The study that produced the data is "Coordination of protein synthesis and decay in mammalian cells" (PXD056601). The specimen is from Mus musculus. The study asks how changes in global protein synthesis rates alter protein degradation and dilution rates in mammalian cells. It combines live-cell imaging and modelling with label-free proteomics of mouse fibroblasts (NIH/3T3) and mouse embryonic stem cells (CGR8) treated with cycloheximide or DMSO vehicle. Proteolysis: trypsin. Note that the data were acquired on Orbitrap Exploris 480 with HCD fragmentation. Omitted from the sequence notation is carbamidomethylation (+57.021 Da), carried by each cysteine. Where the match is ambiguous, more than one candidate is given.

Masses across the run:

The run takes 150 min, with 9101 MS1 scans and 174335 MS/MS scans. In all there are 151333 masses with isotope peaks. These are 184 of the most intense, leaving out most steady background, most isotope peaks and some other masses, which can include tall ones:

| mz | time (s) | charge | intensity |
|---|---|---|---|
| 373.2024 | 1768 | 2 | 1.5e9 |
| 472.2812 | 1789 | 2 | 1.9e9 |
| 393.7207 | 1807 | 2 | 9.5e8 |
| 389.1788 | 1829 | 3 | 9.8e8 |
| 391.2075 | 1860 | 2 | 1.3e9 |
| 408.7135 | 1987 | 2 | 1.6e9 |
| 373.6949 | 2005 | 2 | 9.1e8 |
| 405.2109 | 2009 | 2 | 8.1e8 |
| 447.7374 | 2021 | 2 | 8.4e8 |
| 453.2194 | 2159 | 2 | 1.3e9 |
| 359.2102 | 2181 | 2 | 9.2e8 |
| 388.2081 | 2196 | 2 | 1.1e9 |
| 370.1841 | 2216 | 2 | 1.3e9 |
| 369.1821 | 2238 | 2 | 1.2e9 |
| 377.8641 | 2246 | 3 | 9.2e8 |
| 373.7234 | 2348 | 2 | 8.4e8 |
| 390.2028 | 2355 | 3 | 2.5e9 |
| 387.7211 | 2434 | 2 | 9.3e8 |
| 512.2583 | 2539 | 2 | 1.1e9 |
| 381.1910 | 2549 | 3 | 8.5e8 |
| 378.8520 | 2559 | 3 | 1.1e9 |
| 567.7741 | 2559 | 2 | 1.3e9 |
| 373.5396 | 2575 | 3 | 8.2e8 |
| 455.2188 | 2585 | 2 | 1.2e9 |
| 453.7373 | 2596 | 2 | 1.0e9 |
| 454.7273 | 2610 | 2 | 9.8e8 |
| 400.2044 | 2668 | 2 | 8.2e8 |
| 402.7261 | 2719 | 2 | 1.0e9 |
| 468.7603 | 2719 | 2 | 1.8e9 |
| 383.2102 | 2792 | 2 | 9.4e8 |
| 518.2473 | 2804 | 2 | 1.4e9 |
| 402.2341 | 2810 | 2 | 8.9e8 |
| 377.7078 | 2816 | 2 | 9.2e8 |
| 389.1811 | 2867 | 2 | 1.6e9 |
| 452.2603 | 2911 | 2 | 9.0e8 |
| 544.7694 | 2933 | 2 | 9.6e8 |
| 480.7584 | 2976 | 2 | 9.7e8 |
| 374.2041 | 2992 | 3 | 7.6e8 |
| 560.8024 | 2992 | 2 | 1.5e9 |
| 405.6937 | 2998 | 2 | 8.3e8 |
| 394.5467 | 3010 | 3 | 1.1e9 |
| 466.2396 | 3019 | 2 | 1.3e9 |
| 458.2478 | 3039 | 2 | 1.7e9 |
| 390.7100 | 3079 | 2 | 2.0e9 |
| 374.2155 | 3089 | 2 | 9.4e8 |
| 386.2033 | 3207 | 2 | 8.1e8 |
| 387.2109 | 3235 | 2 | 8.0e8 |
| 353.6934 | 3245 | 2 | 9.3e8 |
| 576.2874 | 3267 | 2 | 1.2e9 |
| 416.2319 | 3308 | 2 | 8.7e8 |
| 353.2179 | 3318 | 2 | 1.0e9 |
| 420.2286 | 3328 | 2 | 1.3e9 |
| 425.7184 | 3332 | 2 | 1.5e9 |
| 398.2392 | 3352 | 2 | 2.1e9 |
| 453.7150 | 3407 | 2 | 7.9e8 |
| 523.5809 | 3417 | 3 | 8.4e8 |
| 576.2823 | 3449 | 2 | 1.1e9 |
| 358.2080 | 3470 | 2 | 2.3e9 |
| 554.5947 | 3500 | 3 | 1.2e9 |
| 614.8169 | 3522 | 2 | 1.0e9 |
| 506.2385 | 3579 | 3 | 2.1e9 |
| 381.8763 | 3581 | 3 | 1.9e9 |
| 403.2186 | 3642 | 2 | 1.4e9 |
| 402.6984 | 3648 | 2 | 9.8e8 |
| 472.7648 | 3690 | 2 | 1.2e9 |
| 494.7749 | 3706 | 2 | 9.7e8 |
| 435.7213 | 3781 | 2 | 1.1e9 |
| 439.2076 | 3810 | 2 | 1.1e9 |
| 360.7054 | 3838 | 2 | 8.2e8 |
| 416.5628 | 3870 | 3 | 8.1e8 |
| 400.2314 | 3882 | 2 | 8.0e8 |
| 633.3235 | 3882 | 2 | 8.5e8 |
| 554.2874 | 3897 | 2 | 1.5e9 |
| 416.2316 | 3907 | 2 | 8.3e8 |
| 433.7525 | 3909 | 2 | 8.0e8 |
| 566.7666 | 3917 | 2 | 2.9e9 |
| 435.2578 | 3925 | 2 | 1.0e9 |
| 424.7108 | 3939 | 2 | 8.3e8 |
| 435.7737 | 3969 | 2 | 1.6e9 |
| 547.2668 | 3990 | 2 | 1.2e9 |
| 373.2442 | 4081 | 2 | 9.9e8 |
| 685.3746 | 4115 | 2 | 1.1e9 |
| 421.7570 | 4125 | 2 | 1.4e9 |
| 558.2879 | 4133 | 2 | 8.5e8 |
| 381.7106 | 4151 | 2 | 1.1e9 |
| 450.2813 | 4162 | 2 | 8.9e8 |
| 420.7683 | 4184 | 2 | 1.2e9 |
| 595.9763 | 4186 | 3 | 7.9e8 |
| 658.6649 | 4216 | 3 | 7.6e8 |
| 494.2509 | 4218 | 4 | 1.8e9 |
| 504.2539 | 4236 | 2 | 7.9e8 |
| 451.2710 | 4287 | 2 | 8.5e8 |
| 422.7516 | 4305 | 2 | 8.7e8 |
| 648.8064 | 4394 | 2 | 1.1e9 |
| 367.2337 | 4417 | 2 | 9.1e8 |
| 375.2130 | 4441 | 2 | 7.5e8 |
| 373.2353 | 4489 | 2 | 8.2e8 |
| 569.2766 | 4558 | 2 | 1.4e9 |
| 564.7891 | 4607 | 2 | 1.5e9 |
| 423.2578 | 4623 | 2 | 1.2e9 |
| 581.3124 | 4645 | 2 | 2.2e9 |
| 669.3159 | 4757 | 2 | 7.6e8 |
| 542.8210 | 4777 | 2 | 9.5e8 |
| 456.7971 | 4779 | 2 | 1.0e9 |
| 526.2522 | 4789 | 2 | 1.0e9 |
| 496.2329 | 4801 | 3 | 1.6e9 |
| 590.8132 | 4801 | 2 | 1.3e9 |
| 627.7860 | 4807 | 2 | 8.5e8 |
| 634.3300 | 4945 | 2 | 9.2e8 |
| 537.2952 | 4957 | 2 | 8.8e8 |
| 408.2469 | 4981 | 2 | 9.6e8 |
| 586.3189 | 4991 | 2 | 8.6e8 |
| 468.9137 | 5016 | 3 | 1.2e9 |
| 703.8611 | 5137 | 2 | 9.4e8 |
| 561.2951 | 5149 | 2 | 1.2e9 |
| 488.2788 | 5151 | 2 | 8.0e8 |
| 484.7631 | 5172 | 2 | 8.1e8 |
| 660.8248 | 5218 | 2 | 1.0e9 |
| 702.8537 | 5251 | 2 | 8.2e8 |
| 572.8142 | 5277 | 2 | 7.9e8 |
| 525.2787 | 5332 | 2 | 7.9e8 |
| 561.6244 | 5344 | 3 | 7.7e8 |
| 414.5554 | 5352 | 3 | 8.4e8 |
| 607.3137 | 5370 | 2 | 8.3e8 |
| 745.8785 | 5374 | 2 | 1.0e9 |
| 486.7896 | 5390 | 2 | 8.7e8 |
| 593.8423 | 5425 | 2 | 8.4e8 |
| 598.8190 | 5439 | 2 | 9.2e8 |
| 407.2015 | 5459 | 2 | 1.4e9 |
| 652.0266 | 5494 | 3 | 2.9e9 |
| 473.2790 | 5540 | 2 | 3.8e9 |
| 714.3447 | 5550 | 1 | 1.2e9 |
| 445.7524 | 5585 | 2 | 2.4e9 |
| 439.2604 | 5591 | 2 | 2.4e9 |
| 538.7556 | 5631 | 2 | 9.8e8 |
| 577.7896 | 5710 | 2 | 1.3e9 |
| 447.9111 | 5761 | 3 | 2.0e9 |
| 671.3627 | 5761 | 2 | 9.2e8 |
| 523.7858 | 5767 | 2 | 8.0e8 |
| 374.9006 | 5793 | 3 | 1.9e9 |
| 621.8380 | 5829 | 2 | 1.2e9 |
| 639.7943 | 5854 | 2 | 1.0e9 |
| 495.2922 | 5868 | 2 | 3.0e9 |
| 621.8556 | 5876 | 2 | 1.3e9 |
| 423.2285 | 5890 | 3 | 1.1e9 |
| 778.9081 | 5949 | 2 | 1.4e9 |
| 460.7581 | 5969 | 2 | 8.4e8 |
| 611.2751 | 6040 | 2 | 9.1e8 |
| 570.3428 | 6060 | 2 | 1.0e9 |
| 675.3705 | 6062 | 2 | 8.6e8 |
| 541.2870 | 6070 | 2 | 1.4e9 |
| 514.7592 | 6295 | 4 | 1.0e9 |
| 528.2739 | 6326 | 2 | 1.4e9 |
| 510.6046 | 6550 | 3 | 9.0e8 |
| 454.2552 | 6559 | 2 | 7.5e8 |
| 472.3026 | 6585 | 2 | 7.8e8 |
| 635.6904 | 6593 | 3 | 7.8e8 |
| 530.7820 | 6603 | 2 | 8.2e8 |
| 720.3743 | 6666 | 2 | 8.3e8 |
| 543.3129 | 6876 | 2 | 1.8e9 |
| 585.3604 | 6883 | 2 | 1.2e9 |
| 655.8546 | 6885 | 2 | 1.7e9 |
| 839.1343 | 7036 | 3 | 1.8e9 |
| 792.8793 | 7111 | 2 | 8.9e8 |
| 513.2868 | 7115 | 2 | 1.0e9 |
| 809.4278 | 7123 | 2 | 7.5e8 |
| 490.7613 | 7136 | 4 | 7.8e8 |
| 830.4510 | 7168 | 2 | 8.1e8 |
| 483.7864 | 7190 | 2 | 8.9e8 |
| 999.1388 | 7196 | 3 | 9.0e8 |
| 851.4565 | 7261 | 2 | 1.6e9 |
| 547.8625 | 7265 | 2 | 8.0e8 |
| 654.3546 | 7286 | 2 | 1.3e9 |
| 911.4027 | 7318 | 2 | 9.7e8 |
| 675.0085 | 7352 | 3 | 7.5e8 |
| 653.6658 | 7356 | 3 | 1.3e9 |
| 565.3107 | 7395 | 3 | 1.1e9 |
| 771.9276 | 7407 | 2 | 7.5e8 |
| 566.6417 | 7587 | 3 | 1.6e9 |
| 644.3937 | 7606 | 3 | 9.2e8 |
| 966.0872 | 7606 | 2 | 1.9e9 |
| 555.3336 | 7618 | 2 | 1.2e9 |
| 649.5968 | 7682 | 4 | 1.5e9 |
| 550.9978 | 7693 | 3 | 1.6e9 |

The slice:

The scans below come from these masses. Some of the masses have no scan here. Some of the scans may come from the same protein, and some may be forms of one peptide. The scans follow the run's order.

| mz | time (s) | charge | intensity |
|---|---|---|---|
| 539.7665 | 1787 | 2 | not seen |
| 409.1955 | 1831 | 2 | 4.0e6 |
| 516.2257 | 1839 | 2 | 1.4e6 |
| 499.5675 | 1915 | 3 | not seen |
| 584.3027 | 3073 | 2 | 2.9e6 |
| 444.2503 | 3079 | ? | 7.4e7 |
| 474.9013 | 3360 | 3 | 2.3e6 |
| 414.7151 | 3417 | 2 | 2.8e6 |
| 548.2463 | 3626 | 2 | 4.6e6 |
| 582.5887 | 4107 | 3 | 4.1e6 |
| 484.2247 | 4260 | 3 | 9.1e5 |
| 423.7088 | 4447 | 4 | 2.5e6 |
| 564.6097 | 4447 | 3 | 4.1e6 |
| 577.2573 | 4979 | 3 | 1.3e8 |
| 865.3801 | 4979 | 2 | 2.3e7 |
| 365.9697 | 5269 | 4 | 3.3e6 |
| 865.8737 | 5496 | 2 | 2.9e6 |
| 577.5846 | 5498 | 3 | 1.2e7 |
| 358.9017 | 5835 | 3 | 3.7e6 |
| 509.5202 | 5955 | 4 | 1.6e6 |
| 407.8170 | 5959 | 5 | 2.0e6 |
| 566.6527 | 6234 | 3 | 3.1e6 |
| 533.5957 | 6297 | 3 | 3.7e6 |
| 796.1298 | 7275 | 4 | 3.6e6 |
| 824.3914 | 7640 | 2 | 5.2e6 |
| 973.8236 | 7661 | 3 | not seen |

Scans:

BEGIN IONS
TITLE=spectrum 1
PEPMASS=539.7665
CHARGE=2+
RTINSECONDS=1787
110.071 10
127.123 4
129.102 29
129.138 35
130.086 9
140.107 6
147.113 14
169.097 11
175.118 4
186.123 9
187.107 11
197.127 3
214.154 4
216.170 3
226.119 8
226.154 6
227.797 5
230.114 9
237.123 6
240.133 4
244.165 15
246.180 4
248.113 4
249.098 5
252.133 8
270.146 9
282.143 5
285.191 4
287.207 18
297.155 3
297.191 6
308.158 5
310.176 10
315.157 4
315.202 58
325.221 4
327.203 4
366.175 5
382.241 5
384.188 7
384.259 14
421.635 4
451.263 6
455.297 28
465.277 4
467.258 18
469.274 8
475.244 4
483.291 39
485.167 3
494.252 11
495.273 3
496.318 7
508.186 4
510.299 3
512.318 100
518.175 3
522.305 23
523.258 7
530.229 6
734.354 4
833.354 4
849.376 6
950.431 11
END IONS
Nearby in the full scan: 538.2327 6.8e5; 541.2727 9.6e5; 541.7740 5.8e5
Marked peaks: y1-H2O (129.102), y1-NH3 (130.086), y1 (147.113), y2 (246.180), y5-H2O^2 (308.158), y6 (734.354), b7 (833.354), y7 (849.376), y8 (950.431)
Likeliest peptide: KTDTEEEVK
P(correct): 90%
Protein: Rab GTPase-binding effector protein 1 (Rabep1, O35551)

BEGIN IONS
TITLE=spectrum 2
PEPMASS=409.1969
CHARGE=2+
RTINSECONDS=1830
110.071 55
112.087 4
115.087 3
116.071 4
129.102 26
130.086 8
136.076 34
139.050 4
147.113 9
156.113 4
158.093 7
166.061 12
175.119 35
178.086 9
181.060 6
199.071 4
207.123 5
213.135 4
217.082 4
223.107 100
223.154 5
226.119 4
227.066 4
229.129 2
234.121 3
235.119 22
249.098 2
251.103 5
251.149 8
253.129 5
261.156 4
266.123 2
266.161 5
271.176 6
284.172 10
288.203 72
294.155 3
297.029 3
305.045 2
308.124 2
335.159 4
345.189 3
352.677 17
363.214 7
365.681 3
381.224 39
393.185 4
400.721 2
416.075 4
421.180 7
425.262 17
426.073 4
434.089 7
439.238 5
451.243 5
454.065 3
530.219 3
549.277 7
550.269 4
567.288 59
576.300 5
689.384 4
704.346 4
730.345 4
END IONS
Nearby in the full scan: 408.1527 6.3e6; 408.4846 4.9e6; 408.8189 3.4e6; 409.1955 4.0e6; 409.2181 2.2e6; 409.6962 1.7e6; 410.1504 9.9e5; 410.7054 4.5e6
Marked peaks: imm. H (110.071), y1-H2O (129.102), y1-NH3 (130.086), imm. Y (136.076), y1 (147.113), internal PH-CO (207.123), a2 (223.107), internal PH (235.119), b2 (251.103), y2-H2O (266.161), y2 (284.172), b3 (308.124), y3-H2O (363.214), y6^2 (365.681), y3 (381.224), internal GEPH (421.180), y5-H2O (549.277), y5 (567.288), y6 (730.345)
Likeliest peptide: SYGEPHK
P(correct): 99%
Protein: SEC24 homolog B, COPII coat complex component (Sec24b, Q80ZX0)

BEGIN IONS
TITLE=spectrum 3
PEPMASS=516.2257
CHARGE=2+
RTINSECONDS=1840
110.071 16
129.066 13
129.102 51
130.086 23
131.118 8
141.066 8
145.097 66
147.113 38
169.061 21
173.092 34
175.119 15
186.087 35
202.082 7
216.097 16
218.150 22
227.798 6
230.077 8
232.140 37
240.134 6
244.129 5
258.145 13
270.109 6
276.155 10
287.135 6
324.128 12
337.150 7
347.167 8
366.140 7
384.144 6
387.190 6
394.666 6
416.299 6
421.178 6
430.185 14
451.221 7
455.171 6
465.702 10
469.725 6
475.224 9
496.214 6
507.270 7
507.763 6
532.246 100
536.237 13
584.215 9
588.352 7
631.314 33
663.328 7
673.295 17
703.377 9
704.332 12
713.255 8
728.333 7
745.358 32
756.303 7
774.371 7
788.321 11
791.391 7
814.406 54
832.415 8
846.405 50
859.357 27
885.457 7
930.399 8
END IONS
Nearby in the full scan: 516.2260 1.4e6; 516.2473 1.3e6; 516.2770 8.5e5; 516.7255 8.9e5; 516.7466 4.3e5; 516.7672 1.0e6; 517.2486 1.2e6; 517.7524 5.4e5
Marked peaks: imm. H (110.071), y1-H2O (129.102), y1-NH3 (130.086), a2 (145.097), y1 (147.113), b2 (173.092), b3 (244.129), y2-H2O (258.145), y2 (276.155), internal ADH (324.128), y5^2 (337.150), y3-H2O (387.190), y6^2 (394.666), y7-H2O^2 (421.178), y7^2 (430.185), internal ADHM (455.171), y8^2 (465.702), b5 (496.214), y4 (536.237), y5 (673.295), b7 (756.303), y6 (788.321), y7 (859.357), y8 (930.399)
Likeliest peptide: TAADHMEEK
P(correct): 99%
Protein: Rab GTPase-binding effector protein 1 (Rabep1, O35551)

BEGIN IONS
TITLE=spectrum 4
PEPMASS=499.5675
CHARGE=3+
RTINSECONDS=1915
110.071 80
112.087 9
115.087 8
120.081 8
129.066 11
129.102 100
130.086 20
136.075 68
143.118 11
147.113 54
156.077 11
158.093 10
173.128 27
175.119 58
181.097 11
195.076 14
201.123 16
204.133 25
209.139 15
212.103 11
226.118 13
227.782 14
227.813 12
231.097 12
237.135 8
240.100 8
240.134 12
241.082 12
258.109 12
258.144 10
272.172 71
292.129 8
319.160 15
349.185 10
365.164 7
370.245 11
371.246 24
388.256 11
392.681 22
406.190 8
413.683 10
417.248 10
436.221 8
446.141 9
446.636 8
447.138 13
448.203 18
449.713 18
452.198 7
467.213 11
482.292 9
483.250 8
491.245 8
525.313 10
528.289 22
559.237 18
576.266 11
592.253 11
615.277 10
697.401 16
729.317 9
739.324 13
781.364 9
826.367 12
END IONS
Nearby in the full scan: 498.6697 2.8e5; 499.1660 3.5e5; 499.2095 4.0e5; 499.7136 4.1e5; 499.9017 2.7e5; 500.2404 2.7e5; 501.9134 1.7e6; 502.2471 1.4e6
Marked peaks: imm. H (110.071), imm. R-NH3 (112.087), y1-NH3 (158.093), y1 (175.119), y6^2 (365.164), y7^2 (413.683), y5 (592.253), y6 (729.317), y7 (826.367)
Likeliest peptide: VNKEEAPHDCAAR
P(correct): 90%
Protein: m7GpppN-mRNA hydrolase (Dcp2, Q9CYC6)

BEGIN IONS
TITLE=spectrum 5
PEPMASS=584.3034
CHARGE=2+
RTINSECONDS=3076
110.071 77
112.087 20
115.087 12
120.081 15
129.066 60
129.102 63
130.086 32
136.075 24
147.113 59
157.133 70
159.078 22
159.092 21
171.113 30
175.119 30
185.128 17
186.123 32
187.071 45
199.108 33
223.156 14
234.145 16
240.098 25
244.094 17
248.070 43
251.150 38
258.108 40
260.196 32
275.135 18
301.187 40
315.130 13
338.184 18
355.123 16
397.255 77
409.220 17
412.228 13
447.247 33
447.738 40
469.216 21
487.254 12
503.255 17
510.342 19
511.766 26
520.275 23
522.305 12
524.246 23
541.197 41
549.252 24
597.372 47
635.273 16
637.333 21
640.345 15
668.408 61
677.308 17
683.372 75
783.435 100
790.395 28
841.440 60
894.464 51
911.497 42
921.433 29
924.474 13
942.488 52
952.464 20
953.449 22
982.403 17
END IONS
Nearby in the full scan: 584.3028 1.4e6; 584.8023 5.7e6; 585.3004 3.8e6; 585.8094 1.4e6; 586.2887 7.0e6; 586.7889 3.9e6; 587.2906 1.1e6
Marked peaks: b2 (129.066), y1-H2O (129.102), y1-NH3 (130.086), y1 (147.113), internal ADG (244.094), y3 (301.187), y5 (487.254), y11-NH3^2 (511.766), y11^2 (520.275), y7 (683.372), y9 (841.440), y10-H2O (924.474), y10 (942.488)
Likeliest peptide: GAPTGTPVADGPK
P(correct): 99%
Protein: Forkhead box protein C2 (Foxc2, Q61850)
Likely co-fragmented peptide: SCMLQADSEK (2+), giving b2 (248.070), y5 (549.252), y6 (677.308), y7 (790.395), y8 (921.433)

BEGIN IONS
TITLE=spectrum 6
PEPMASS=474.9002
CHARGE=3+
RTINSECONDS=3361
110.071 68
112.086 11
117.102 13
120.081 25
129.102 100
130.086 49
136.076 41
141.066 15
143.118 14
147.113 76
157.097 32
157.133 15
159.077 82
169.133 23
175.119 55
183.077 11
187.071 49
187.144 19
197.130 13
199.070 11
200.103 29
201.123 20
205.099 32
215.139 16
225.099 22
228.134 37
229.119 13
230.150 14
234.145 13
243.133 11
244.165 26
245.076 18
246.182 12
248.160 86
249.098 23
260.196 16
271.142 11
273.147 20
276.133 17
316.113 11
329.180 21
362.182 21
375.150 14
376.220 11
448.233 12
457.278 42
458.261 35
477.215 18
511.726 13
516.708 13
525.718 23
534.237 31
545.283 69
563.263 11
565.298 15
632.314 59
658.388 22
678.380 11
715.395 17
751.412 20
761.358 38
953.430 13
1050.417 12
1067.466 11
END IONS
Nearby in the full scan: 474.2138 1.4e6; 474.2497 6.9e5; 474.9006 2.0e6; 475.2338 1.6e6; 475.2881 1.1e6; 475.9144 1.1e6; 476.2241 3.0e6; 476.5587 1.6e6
Marked peaks: imm. H (110.071), y1-H2O (129.102), y1-NH3 (130.086), y1 (147.113), y3^2 (187.144), b2 (225.099), y2 (260.196), b7^2 (375.150), b10-H2O^2 (516.708), b10^2 (525.718), b10 (1050.417)
Likeliest peptide: SHSNHGEVSDLLK
P(correct): 90%
Protein: m7GpppN-mRNA hydrolase (Dcp2, Q9CYC6)
Likely co-fragmented peptide: DAESPSWR (2+), giving y1 (175.119), b2 (187.071), b3 (316.113), y3 (448.233), y4 (545.283), y5 (632.314), y6 (761.358)

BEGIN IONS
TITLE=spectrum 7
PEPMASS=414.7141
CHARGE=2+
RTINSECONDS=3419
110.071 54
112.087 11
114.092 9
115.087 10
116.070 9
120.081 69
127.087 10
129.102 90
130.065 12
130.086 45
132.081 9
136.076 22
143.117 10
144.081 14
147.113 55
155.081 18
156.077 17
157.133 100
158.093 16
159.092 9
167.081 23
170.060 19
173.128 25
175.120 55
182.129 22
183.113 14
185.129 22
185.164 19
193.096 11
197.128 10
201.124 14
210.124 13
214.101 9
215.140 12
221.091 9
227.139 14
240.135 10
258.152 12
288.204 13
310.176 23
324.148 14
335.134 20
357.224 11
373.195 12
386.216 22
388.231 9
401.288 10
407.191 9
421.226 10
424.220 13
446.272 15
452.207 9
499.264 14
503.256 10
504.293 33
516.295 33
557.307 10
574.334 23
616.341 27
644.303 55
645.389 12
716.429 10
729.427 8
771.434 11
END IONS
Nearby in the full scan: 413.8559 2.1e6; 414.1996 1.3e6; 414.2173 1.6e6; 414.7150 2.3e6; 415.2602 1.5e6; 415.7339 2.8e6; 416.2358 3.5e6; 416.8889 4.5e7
Marked peaks: y1-H2O (129.102), y1-NH3 (130.086), imm. Y (136.076), y1 (147.113), a2 (157.133), b2 (185.129), y2 (310.176), internal GYN (335.134), y3-NH3 (407.191), y3 (424.220), y5 (644.303)
Likeliest peptide: ALGYNYK
P(correct): 98%
Protein: Rab GTPase-binding effector protein 1 (Rabep1, O35551)

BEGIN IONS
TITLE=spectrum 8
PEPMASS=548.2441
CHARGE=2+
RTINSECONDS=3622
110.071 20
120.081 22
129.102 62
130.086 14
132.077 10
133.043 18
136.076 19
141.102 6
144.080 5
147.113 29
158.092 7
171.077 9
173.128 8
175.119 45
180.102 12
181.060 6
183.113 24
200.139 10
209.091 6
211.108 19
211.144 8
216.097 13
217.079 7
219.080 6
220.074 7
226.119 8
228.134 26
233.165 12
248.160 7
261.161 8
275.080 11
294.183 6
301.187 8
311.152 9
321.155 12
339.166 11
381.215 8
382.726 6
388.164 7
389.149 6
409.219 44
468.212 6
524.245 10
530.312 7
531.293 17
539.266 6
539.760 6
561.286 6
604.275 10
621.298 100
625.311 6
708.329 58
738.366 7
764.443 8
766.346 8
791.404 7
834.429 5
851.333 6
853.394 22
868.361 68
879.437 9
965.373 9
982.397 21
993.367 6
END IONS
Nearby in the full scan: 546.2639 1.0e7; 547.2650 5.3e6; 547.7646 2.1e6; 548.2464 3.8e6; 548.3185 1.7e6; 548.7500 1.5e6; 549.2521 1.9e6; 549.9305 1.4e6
Marked peaks: imm. F (120.081), imm. C(cam) (133.043), y1-NH3 (158.092), y1 (175.119), a2 (200.139), b2-NH3 (211.108), b2 (228.134), internal NC (275.080), y5^2 (311.152), b3 (388.164), y3 (409.219), y4 (524.245), y5-NH3 (604.275), y5 (621.298), y6 (708.329), y7-NH3 (851.333), y7 (868.361), y8-NH3 (965.373), y8 (982.397)
Likeliest peptide: LNCSPDSFR
P(correct): 90%
Protein: SEC24 homolog B, COPII coat complex component (Sec24b, Q80ZX0)

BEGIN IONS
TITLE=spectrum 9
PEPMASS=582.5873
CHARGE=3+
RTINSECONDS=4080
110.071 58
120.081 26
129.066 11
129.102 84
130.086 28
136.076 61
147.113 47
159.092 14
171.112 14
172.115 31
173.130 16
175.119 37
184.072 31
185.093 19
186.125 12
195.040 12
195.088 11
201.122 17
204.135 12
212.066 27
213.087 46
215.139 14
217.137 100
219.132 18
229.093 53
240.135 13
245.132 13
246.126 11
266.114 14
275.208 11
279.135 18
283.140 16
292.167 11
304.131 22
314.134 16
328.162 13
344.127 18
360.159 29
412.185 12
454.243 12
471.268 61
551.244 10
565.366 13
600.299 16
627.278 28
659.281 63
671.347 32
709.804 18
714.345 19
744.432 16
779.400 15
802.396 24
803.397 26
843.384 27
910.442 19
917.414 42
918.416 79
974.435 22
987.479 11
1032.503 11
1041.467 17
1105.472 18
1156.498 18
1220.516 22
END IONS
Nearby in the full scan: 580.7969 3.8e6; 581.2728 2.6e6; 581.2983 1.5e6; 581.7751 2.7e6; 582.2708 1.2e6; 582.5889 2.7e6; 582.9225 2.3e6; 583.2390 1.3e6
Marked peaks: y1-H2O (129.102), y1-NH3 (130.086), imm. Y (136.076), y1 (147.113), b2-NH3 (212.066), b2 (229.093), y2 (275.208), internal TPD (314.134), b3 (328.162), internal PDM (344.127), b4-NH3 (412.185), y10-CH4SO^2 (627.278), y10^2 (659.281), y11^2 (709.804), y5 (714.345), y6 (843.384), y7 (974.435), y8 (1105.472), y9-CH4SO (1156.498)
Likeliest peptide: NNVTPDMMEEM(ox)YKK
P(correct): 99%
Protein: Large ribosomal subunit protein uL18 (Rpl5, P47962)

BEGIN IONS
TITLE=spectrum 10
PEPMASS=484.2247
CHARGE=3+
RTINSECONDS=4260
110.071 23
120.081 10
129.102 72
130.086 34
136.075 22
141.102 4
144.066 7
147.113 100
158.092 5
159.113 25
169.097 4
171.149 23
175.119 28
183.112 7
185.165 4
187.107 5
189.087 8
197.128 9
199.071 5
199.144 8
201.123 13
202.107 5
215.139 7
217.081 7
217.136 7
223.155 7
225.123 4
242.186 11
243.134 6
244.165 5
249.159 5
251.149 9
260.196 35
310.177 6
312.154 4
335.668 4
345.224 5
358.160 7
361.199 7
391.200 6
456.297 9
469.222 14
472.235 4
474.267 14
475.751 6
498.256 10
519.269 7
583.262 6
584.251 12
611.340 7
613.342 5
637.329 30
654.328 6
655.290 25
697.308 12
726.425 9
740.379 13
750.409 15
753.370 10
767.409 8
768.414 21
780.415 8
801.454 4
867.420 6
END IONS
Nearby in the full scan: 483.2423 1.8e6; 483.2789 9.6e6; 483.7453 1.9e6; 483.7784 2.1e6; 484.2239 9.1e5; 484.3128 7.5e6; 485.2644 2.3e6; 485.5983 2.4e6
Marked peaks: imm. H (110.071), imm. Y (136.075), y1-NH3 (158.092), y1 (175.119), a2 (223.155), b2 (251.149), y3 (469.222), b5-CH4SO (519.269), b5 (583.262), y4 (584.251), y5 (655.290), b6 (697.308), b8 (867.420)
Likeliest peptide: HIM(ox)GQNVADYMR
P(correct): 99%
Protein: Large ribosomal subunit protein uL18 (Rpl5, P47962)

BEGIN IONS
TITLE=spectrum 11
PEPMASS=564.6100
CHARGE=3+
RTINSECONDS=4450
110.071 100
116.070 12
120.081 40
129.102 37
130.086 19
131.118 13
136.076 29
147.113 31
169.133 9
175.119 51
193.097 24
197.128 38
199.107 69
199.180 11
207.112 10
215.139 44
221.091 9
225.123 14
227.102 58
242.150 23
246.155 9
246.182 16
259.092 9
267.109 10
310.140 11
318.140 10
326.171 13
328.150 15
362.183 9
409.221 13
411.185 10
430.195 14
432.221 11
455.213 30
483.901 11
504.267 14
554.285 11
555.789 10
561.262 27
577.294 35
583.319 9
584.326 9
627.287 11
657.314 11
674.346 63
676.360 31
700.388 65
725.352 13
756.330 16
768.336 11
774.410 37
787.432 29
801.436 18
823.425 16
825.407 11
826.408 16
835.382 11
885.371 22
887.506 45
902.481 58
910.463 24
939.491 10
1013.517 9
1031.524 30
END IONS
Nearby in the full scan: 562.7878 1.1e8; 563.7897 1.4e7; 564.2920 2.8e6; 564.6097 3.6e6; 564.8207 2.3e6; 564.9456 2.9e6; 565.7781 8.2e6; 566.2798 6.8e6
Marked peaks: imm. H (110.071), y1 (175.119), a2 (215.139), b2-H2O (225.123), b3-H2O (362.183), y3 (432.221), y11^3 (483.901), y4 (561.262), y5-NH3 (657.314), y5 (674.346), y11^2 (725.352), b6 (768.336), y6 (787.432)
Likeliest peptide: ELHEVCHLLEQER
P(correct): 99%
Protein: Rab GTPase-binding effector protein 1 (Rabep1, O35551)

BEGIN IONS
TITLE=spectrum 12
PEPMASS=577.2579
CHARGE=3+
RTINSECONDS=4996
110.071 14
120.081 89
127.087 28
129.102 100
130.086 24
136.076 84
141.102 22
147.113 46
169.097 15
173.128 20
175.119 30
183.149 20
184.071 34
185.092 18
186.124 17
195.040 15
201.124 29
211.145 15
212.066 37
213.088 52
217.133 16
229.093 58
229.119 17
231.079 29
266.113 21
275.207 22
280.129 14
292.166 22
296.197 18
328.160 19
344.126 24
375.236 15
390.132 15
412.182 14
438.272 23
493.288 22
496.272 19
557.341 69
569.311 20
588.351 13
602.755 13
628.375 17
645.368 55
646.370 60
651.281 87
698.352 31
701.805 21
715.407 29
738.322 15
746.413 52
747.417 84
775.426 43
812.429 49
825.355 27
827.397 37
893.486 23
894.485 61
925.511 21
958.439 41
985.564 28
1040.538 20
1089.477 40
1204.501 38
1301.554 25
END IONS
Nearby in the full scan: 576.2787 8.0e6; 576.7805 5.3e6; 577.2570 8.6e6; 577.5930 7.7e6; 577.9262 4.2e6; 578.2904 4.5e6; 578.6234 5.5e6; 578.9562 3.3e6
Compared with scan 9, the neutral mass is about 15.99 Da lighter. Shared peaks include scan 9's b2, b3, y1 and y2. Moved by the same mass, divided by the ion's charge: scan 9's y5 to 698.352, y6 to 827.397, y7 to 958.439, y8 to 1089.477, y10^2 to 651.281.
Marked peaks: y1-H2O (129.102), y1-NH3 (130.086), imm. Y (136.076), y1 (147.113), b2-NH3 (212.066), b2 (229.093), y2 (275.207), b3 (328.160), internal PDM (344.126), internal MEE (390.132), b4-NH3 (412.182), y3 (438.272), y4 (569.311), y9^2 (602.755), y10^2 (651.281), y5 (698.352), y11^2 (701.805), y6 (827.397), y7 (958.439), y8 (1089.477), y9 (1204.501), y10 (1301.554)
Likeliest peptide: NNVTPDMMEEMYKK
P(correct): 99%
Protein: Large ribosomal subunit protein uL18 (Rpl5, P47962)

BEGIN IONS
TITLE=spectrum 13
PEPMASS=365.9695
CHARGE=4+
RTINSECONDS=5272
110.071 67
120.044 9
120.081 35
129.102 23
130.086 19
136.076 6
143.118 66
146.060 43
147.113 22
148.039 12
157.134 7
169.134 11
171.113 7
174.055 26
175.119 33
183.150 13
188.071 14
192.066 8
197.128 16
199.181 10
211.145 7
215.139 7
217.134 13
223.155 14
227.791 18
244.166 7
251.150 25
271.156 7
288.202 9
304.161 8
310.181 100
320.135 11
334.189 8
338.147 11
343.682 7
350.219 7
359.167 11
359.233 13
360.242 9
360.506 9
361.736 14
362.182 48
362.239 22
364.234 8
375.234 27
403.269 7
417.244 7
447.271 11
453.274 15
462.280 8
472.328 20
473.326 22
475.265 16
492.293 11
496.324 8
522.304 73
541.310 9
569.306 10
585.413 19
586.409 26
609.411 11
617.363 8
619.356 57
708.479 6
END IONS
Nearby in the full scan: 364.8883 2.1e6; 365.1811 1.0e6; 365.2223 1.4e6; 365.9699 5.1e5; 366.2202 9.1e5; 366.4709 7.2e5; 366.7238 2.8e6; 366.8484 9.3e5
Marked peaks: imm. H (110.071), y1-H2O (129.102), y1-NH3 (130.086), y1 (147.113), b3 (359.167), y7^2 (403.269), y4 (496.324), a5 (541.310), b5 (569.306), y5 (609.411), y6 (708.479)
Likeliest peptide: DSRPLSPVLHLVK
P(correct): 90%
Protein: SEC24 homolog B, COPII coat complex component (Sec24b, Q80ZX0)

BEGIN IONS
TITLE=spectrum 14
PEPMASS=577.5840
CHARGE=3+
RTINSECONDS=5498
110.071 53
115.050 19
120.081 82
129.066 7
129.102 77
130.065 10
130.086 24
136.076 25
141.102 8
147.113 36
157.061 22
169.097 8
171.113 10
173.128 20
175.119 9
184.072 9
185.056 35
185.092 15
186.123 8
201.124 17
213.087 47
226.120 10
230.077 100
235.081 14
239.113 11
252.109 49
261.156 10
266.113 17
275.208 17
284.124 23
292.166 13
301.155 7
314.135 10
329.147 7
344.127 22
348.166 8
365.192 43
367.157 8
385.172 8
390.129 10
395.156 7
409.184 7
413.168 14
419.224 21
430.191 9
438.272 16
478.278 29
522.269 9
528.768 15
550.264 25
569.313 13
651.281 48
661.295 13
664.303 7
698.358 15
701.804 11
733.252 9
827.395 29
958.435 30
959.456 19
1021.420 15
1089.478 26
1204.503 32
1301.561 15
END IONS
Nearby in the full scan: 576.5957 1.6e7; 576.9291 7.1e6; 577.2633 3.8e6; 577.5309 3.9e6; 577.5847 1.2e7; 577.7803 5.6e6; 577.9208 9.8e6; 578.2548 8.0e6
Relative to scan 12, the neutral mass is about 0.98 Da heavier. Shared peaks include scan 12's y5, y6, y7, y8, y9, y10, y10^2 and y11^2. Shifted by that mass: that scan's b2 to 230.077, b3 to 329.147.
Marked peaks: y1-H2O (129.102), y1-NH3 (130.086), imm. Y (136.076), y1 (147.113), b2 (230.077), y2 (275.208), internal TPD (314.135), b3 (329.147), internal PDM (344.127), b4-NH3 (413.168), b4 (430.191), y3 (438.272), y4 (569.313), y10^2 (651.281), y5 (698.358), y11^2 (701.804), internal PDMMEE (733.252), y6 (827.395), y7 (958.435), y8 (1089.478), y9 (1204.503), y10 (1301.561)
Likeliest peptide: NN(deam)VTPDMMEEMYKK
P(correct): 90%
Close rivals: N(deam)NVTPDMMEEMYKK (prob. 10%)
Too few site-determining ions to place the modification firmly.
Protein: Large ribosomal subunit protein uL18 (Rpl5, P47962)

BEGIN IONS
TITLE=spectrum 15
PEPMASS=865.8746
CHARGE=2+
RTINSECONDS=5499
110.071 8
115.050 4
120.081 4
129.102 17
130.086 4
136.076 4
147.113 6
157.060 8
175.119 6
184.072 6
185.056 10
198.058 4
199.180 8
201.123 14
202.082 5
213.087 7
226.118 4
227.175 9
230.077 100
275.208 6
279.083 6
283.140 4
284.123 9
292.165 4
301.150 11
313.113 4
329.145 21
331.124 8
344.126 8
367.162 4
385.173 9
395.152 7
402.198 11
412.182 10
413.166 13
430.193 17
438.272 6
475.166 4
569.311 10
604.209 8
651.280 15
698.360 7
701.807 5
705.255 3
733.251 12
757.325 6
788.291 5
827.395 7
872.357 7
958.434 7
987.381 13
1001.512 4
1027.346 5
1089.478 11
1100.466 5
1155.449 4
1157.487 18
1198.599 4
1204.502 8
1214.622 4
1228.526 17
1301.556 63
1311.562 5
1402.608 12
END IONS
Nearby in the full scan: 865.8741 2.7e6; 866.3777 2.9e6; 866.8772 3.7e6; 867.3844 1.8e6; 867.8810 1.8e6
Same neutral mass as scan 14, at another charge and at about the same time. Shared peaks include that scan's y5, y6, y7, y8, y9, y10, y10^2 and y11^2.
Marked peaks: y1-H2O (129.102), y1-NH3 (130.086), imm. Y (136.076), y1 (147.113), internal VT (201.123), a2 (202.082), internal PD (213.087), b2 (230.077), y2 (275.208), internal YK (292.165), a3 (301.150), b3 (329.145), internal PDM (344.126), a4 (402.198), b4-H2O (412.182), b4-NH3 (413.166), b4 (430.193), y3 (438.272), internal PDMM (475.166), y4 (569.311), internal PDMME (604.209), y10^2 (651.280), y5 (698.360), y11^2 (701.807), internal PDMMEE (733.251), y6 (827.395), y7 (958.434), y8 (1089.478), y9 (1204.502), y10 (1301.556), y11 (1402.608)
Likeliest peptide: NN(deam)VTPDMMEEMYKK
P(correct): 85%
Close rivals: N(deam)NVTPDMMEEMYKK (prob. 10%)
Too few site-determining ions to place the modification firmly.
Protein: Large ribosomal subunit protein uL18 (Rpl5, P47962)

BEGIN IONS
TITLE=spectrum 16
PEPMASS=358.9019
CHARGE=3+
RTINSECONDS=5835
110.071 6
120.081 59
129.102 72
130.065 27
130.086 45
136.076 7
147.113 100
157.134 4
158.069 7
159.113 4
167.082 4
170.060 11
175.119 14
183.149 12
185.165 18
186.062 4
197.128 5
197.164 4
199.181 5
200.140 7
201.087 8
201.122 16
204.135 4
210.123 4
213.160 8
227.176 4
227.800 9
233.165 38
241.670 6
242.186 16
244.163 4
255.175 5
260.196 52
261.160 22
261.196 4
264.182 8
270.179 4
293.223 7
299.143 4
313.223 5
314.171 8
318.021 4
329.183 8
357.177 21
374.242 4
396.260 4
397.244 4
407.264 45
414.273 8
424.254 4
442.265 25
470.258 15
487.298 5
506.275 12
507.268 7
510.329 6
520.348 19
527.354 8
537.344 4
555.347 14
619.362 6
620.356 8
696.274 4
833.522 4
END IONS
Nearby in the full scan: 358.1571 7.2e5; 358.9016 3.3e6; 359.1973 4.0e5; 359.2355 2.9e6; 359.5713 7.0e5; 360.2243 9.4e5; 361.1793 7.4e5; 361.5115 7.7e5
Marked peaks: imm. F (120.081), y1-H2O (129.102), y1-NH3 (130.086), y1 (147.113), internal IL-CO (199.181), internal KA (200.140), internal AE (201.087), y3^2 (204.135), internal IL (227.176), internal LF-CO (233.165), b2 (242.186), y2 (260.196), internal LF (261.160), b3 (313.223), internal AEI (314.171), internal KAE (329.183), internal ILF (374.242), y3 (407.264), a4 (414.273), b4-H2O (424.254), b4 (442.265), y4 (520.348), a5 (527.354), b5-H2O (537.344), b5 (555.347)
Likeliest peptide: LKAEILFLK
P(correct): 99%
Protein: Rab GTPase-binding effector protein 1 (Rabep1, O35551)

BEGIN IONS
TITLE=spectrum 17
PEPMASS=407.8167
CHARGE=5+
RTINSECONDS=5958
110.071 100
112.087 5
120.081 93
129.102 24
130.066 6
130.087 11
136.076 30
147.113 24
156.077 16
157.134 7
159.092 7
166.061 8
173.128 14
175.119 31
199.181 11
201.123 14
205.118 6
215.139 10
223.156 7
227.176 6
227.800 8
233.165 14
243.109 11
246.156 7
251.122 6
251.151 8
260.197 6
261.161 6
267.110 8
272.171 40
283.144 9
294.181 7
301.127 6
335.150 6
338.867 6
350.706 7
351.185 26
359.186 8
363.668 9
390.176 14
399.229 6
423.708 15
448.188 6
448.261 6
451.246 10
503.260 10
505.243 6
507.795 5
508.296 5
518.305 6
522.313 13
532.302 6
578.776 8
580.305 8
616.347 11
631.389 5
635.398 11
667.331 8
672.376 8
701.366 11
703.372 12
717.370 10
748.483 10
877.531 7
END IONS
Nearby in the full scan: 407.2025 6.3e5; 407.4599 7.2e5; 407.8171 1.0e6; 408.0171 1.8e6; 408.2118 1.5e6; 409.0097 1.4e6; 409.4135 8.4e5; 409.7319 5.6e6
Marked peaks: imm. H (110.071), imm. R-NH3 (112.087), imm. F (120.081), imm. Y (136.076), internal IS-CO (173.128), y1 (175.119), internal IL-CO (199.181), internal IS (201.123), y3^2 (205.118), internal HI-CO (223.156), internal IL (227.176), a2 (251.122), internal HI (251.151), internal EH (267.110), y2 (272.171), internal YH (301.127), y8^3 (338.867), b6^2 (390.176), y8^2 (507.795), y8^2 isotope (508.296), y4 (522.313), y5 (635.398), y11^2 (672.376), y6 (748.483), y7 (877.531)
Likeliest peptide: MFYHISLEHEILLHPR
P(correct): 99%
Protein: DNA-directed RNA polymerase II subunit RPB7 (Polr2g, P62488)

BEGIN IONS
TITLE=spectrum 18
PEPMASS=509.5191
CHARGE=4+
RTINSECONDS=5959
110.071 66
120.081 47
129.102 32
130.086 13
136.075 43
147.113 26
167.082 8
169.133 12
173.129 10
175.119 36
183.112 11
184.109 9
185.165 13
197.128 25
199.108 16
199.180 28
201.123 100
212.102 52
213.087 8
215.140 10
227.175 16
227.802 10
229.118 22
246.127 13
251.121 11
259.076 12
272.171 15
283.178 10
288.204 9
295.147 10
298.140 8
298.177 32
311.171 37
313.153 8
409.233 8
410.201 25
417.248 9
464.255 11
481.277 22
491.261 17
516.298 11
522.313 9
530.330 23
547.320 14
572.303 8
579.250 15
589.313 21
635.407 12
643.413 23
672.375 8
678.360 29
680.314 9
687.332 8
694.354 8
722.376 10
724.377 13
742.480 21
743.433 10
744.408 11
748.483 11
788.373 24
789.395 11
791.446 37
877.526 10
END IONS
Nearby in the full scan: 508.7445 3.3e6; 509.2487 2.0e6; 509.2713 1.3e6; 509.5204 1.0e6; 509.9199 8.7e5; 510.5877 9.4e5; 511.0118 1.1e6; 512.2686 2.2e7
The same neutral mass as scan 17, at another charge and at about the same time. Recurring here: scan 17's y1, y2, y4, y5, y6, y7 and y11^2.
Marked peaks: imm. H (110.071), imm. F (120.081), imm. Y (136.075), y1 (175.119), a2 (251.121), y2 (272.171), y3 (409.233), y4 (522.313), y5 (635.407), y11^2 (672.375), y6 (748.483), y7 (877.526)
Likeliest peptide: MFYHISLEHEILLHPR
P(correct): 99%
Protein: DNA-directed RNA polymerase II subunit RPB7 (Polr2g, P62488)

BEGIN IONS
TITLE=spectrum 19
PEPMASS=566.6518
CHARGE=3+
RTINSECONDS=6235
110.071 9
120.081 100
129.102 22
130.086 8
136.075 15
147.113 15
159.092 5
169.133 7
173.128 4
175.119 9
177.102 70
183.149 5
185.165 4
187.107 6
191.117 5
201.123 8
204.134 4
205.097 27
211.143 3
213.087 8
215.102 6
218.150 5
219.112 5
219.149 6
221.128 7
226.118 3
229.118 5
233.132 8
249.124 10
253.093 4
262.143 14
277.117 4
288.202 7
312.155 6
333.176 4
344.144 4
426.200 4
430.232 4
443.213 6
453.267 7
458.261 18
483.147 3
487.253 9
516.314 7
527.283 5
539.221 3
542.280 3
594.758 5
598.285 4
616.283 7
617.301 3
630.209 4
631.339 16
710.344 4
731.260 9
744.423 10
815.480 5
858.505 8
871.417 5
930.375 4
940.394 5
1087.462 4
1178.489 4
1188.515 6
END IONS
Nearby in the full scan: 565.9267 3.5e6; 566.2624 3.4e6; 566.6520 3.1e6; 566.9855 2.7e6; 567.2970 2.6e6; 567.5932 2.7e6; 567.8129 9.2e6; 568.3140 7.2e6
Marked peaks: y1 (175.119), y2 (288.202), y4 (516.314), y5 (631.339), y6 (744.423)
Likeliest peptide: SGKPILEGTALDEVLR
P(correct): 90%
Protein: HAUS augmin-like complex subunit 3 (Haus3, Q8QZX2)

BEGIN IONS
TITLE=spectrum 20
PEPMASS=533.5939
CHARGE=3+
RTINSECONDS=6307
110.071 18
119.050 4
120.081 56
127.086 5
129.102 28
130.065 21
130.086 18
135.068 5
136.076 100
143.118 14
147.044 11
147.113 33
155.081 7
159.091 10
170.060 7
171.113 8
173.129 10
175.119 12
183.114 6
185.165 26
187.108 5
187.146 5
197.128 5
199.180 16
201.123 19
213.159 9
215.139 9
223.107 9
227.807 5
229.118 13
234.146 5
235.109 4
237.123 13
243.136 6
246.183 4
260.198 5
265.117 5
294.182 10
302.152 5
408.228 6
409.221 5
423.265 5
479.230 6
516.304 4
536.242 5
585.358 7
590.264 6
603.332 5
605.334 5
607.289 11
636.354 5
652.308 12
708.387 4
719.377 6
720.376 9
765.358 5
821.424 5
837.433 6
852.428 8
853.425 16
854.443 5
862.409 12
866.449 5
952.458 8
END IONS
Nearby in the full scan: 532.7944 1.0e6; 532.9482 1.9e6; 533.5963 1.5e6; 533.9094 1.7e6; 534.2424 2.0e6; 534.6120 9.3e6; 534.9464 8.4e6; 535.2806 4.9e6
Marked peaks: y1-H2O (129.102), y1-NH3 (130.086), imm. Y (136.076), y1 (147.113), y2 (234.146), a2 (237.123), b2 (265.117), y4 (479.230), b5 (536.242), y5-NH3 (590.264), y5 (607.289), y6 (720.376), y7 (821.424)
Likeliest peptide: TYEAALETIQNMSK
P(correct): 99%
Protein: 26S proteasome non-ATPase regulatory subunit 11 (Psmd11, Q8BG32)

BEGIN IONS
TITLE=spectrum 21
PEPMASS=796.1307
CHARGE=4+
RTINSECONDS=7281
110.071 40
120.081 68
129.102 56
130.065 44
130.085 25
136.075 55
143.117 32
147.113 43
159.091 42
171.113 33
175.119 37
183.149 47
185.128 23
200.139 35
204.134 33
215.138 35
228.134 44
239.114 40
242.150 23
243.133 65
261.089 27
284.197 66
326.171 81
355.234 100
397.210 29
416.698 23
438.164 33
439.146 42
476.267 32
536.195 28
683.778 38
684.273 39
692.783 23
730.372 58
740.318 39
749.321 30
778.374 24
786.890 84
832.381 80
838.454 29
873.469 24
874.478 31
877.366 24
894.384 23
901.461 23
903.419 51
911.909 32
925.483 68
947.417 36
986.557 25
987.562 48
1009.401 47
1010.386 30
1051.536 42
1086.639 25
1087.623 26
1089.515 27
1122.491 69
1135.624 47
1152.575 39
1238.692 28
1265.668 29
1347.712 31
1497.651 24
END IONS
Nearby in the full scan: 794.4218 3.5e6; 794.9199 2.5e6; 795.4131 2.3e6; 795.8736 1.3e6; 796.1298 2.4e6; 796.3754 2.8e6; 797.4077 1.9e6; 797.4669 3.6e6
Marked peaks: imm. H (110.071), y1-H2O (129.102), y1-NH3 (130.085), imm. Y (136.075), y1 (147.113), imm. W (159.091), y2 (204.134), internal PID (326.171), internal PIDA (397.210), y7^2 (416.698), b11-H2O^2 (683.778), b11-NH3^2 (684.273), b11^2 (692.783), b12-H2O^2 (740.318), b12^2 (749.321), y7 (832.381), y8 (903.419), b15^2 (911.909), b16^2 (947.417), y10 (1089.515), b12 (1497.651)
Likeliest peptide: ENEEHHYINMSLPIDAVVSVAPEESWGK isolated at M+1
P(correct): 90%
Protein: Ufm1-specific protease 2 (Ufsp2, Q99K23)

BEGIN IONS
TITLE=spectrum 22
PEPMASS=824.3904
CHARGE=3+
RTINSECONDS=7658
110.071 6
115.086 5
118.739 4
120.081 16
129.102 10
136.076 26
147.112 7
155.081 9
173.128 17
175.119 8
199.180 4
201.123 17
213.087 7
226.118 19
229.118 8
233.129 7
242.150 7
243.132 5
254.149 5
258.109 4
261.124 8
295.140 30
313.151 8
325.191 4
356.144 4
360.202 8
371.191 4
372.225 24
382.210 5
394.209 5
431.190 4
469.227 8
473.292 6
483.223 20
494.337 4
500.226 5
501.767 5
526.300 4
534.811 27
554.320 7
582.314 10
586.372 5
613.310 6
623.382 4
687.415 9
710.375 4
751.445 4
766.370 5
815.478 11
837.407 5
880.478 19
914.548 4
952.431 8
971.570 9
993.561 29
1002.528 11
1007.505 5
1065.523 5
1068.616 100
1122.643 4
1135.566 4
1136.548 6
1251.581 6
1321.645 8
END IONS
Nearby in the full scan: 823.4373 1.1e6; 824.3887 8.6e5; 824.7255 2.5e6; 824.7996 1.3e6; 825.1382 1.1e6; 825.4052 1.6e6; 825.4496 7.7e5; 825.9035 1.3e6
Marked peaks: no assignments
Likeliest peptide: no confident match

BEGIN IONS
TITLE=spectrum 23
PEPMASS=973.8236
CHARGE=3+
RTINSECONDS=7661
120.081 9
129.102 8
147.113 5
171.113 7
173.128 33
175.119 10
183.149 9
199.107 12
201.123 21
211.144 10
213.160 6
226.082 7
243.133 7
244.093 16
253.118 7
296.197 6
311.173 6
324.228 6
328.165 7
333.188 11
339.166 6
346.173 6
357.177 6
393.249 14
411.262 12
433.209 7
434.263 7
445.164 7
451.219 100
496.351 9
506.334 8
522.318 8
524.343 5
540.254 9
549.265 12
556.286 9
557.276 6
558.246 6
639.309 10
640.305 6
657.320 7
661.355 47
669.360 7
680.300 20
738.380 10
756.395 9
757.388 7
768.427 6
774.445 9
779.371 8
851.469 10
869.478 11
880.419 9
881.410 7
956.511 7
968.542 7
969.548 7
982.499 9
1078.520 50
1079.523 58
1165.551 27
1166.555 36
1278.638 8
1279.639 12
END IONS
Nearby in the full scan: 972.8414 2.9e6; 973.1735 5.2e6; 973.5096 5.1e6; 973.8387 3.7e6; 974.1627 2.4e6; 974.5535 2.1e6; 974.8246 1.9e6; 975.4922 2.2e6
Marked peaks: y1-H2O (129.102), y1 (147.113), b2-H2O (226.082), b2 (244.093), b3-H2O (339.166), b3 (357.177), y4 (434.263)
Likeliest peptide: ENLEETLQLEIENCKEEIASISSLK
P(correct): 60%
Protein: Rab GTPase-binding effector protein 1 (Rabep1, O35551), if the peptide is right

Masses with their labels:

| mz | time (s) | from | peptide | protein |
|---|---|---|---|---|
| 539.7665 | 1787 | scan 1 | KTDTEEEVK | Rabep1 |
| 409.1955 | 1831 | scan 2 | SYGEPHK | Sec24b |
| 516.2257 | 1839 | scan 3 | TAADHMEEK | Rabep1 |
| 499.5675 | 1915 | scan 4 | VNKEEAPHDCAAR | Dcp2 |
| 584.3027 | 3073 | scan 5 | GAPTGTPVADGPK | Foxc2 |
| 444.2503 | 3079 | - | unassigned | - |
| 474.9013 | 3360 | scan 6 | SHSNHGEVSDLLK | Dcp2 |
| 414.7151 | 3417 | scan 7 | ALGYNYK | Rabep1 |
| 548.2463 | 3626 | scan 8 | LNCSPDSFR | Sec24b |
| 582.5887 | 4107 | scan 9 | NNVTPDMMEEM(ox)YKK | Rpl5 |
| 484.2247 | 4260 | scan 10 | HIM(ox)GQNVADYMR | Rpl5 |
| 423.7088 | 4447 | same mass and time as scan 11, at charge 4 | ELHEVCHLLEQER | Rabep1 |
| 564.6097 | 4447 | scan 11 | ELHEVCHLLEQER | Rabep1 |
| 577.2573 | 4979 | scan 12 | NNVTPDMMEEMYKK | Rpl5 |
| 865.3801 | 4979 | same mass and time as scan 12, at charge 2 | NNVTPDMMEEMYKK | Rpl5 |
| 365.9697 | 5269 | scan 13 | DSRPLSPVLHLVK | Sec24b |
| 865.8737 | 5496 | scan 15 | NN(deam)VTPDMMEEMYKK (site uncertain) | Rpl5 |
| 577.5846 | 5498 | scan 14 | NN(deam)VTPDMMEEMYKK (site uncertain) | Rpl5 |
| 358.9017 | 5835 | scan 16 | LKAEILFLK | Rabep1 |
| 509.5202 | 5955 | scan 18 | MFYHISLEHEILLHPR | Polr2g |
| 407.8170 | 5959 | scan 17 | MFYHISLEHEILLHPR | Polr2g |
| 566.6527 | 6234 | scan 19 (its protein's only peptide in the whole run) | SGKPILEGTALDEVLR | Haus3 (rests on one peptide) |
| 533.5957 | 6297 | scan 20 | TYEAALETIQNMSK | Psmd11 |
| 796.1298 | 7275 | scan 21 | ENEEHHYINMSLPIDAVVSVAPEESWGK isolated at M+1 | Ufsp2 |
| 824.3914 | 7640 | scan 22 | unassigned | - |
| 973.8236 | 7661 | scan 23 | ENLEETLQLEIENCKEEIASISSLK (uncertain) | Rabep1, if the peptide is right |

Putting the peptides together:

- Scans 1, 3, 7, 11 and 16: 5 peptides of Rab GTPase-binding effector protein 1 (Rabep1, O35551). These scans cover residues 258-270, 337-345, 421-427 and 693-710 of its 862 residues. Scan 23 may belong here too.
- Scans 2, 8 and 13: 3 peptides of SEC24 homolog B, COPII coat complex component (Sec24b, Q80ZX0). These scans cover residues 536-544, 630-636 and 1202-1214 of its 1251 residues.
- Scans 4 and 6: 2 peptides of m7GpppN-mRNA hydrolase (Dcp2, Q9CYC6). These scans cover residues 131-143 and 300-312 of its 422 residues.
- Scans 9, 10, 12, 14 and 15: 2 peptides of Large ribosomal subunit protein uL18 (Rpl5, P47962). These scans cover residues 198-209 and 229-242 of its 297 residues.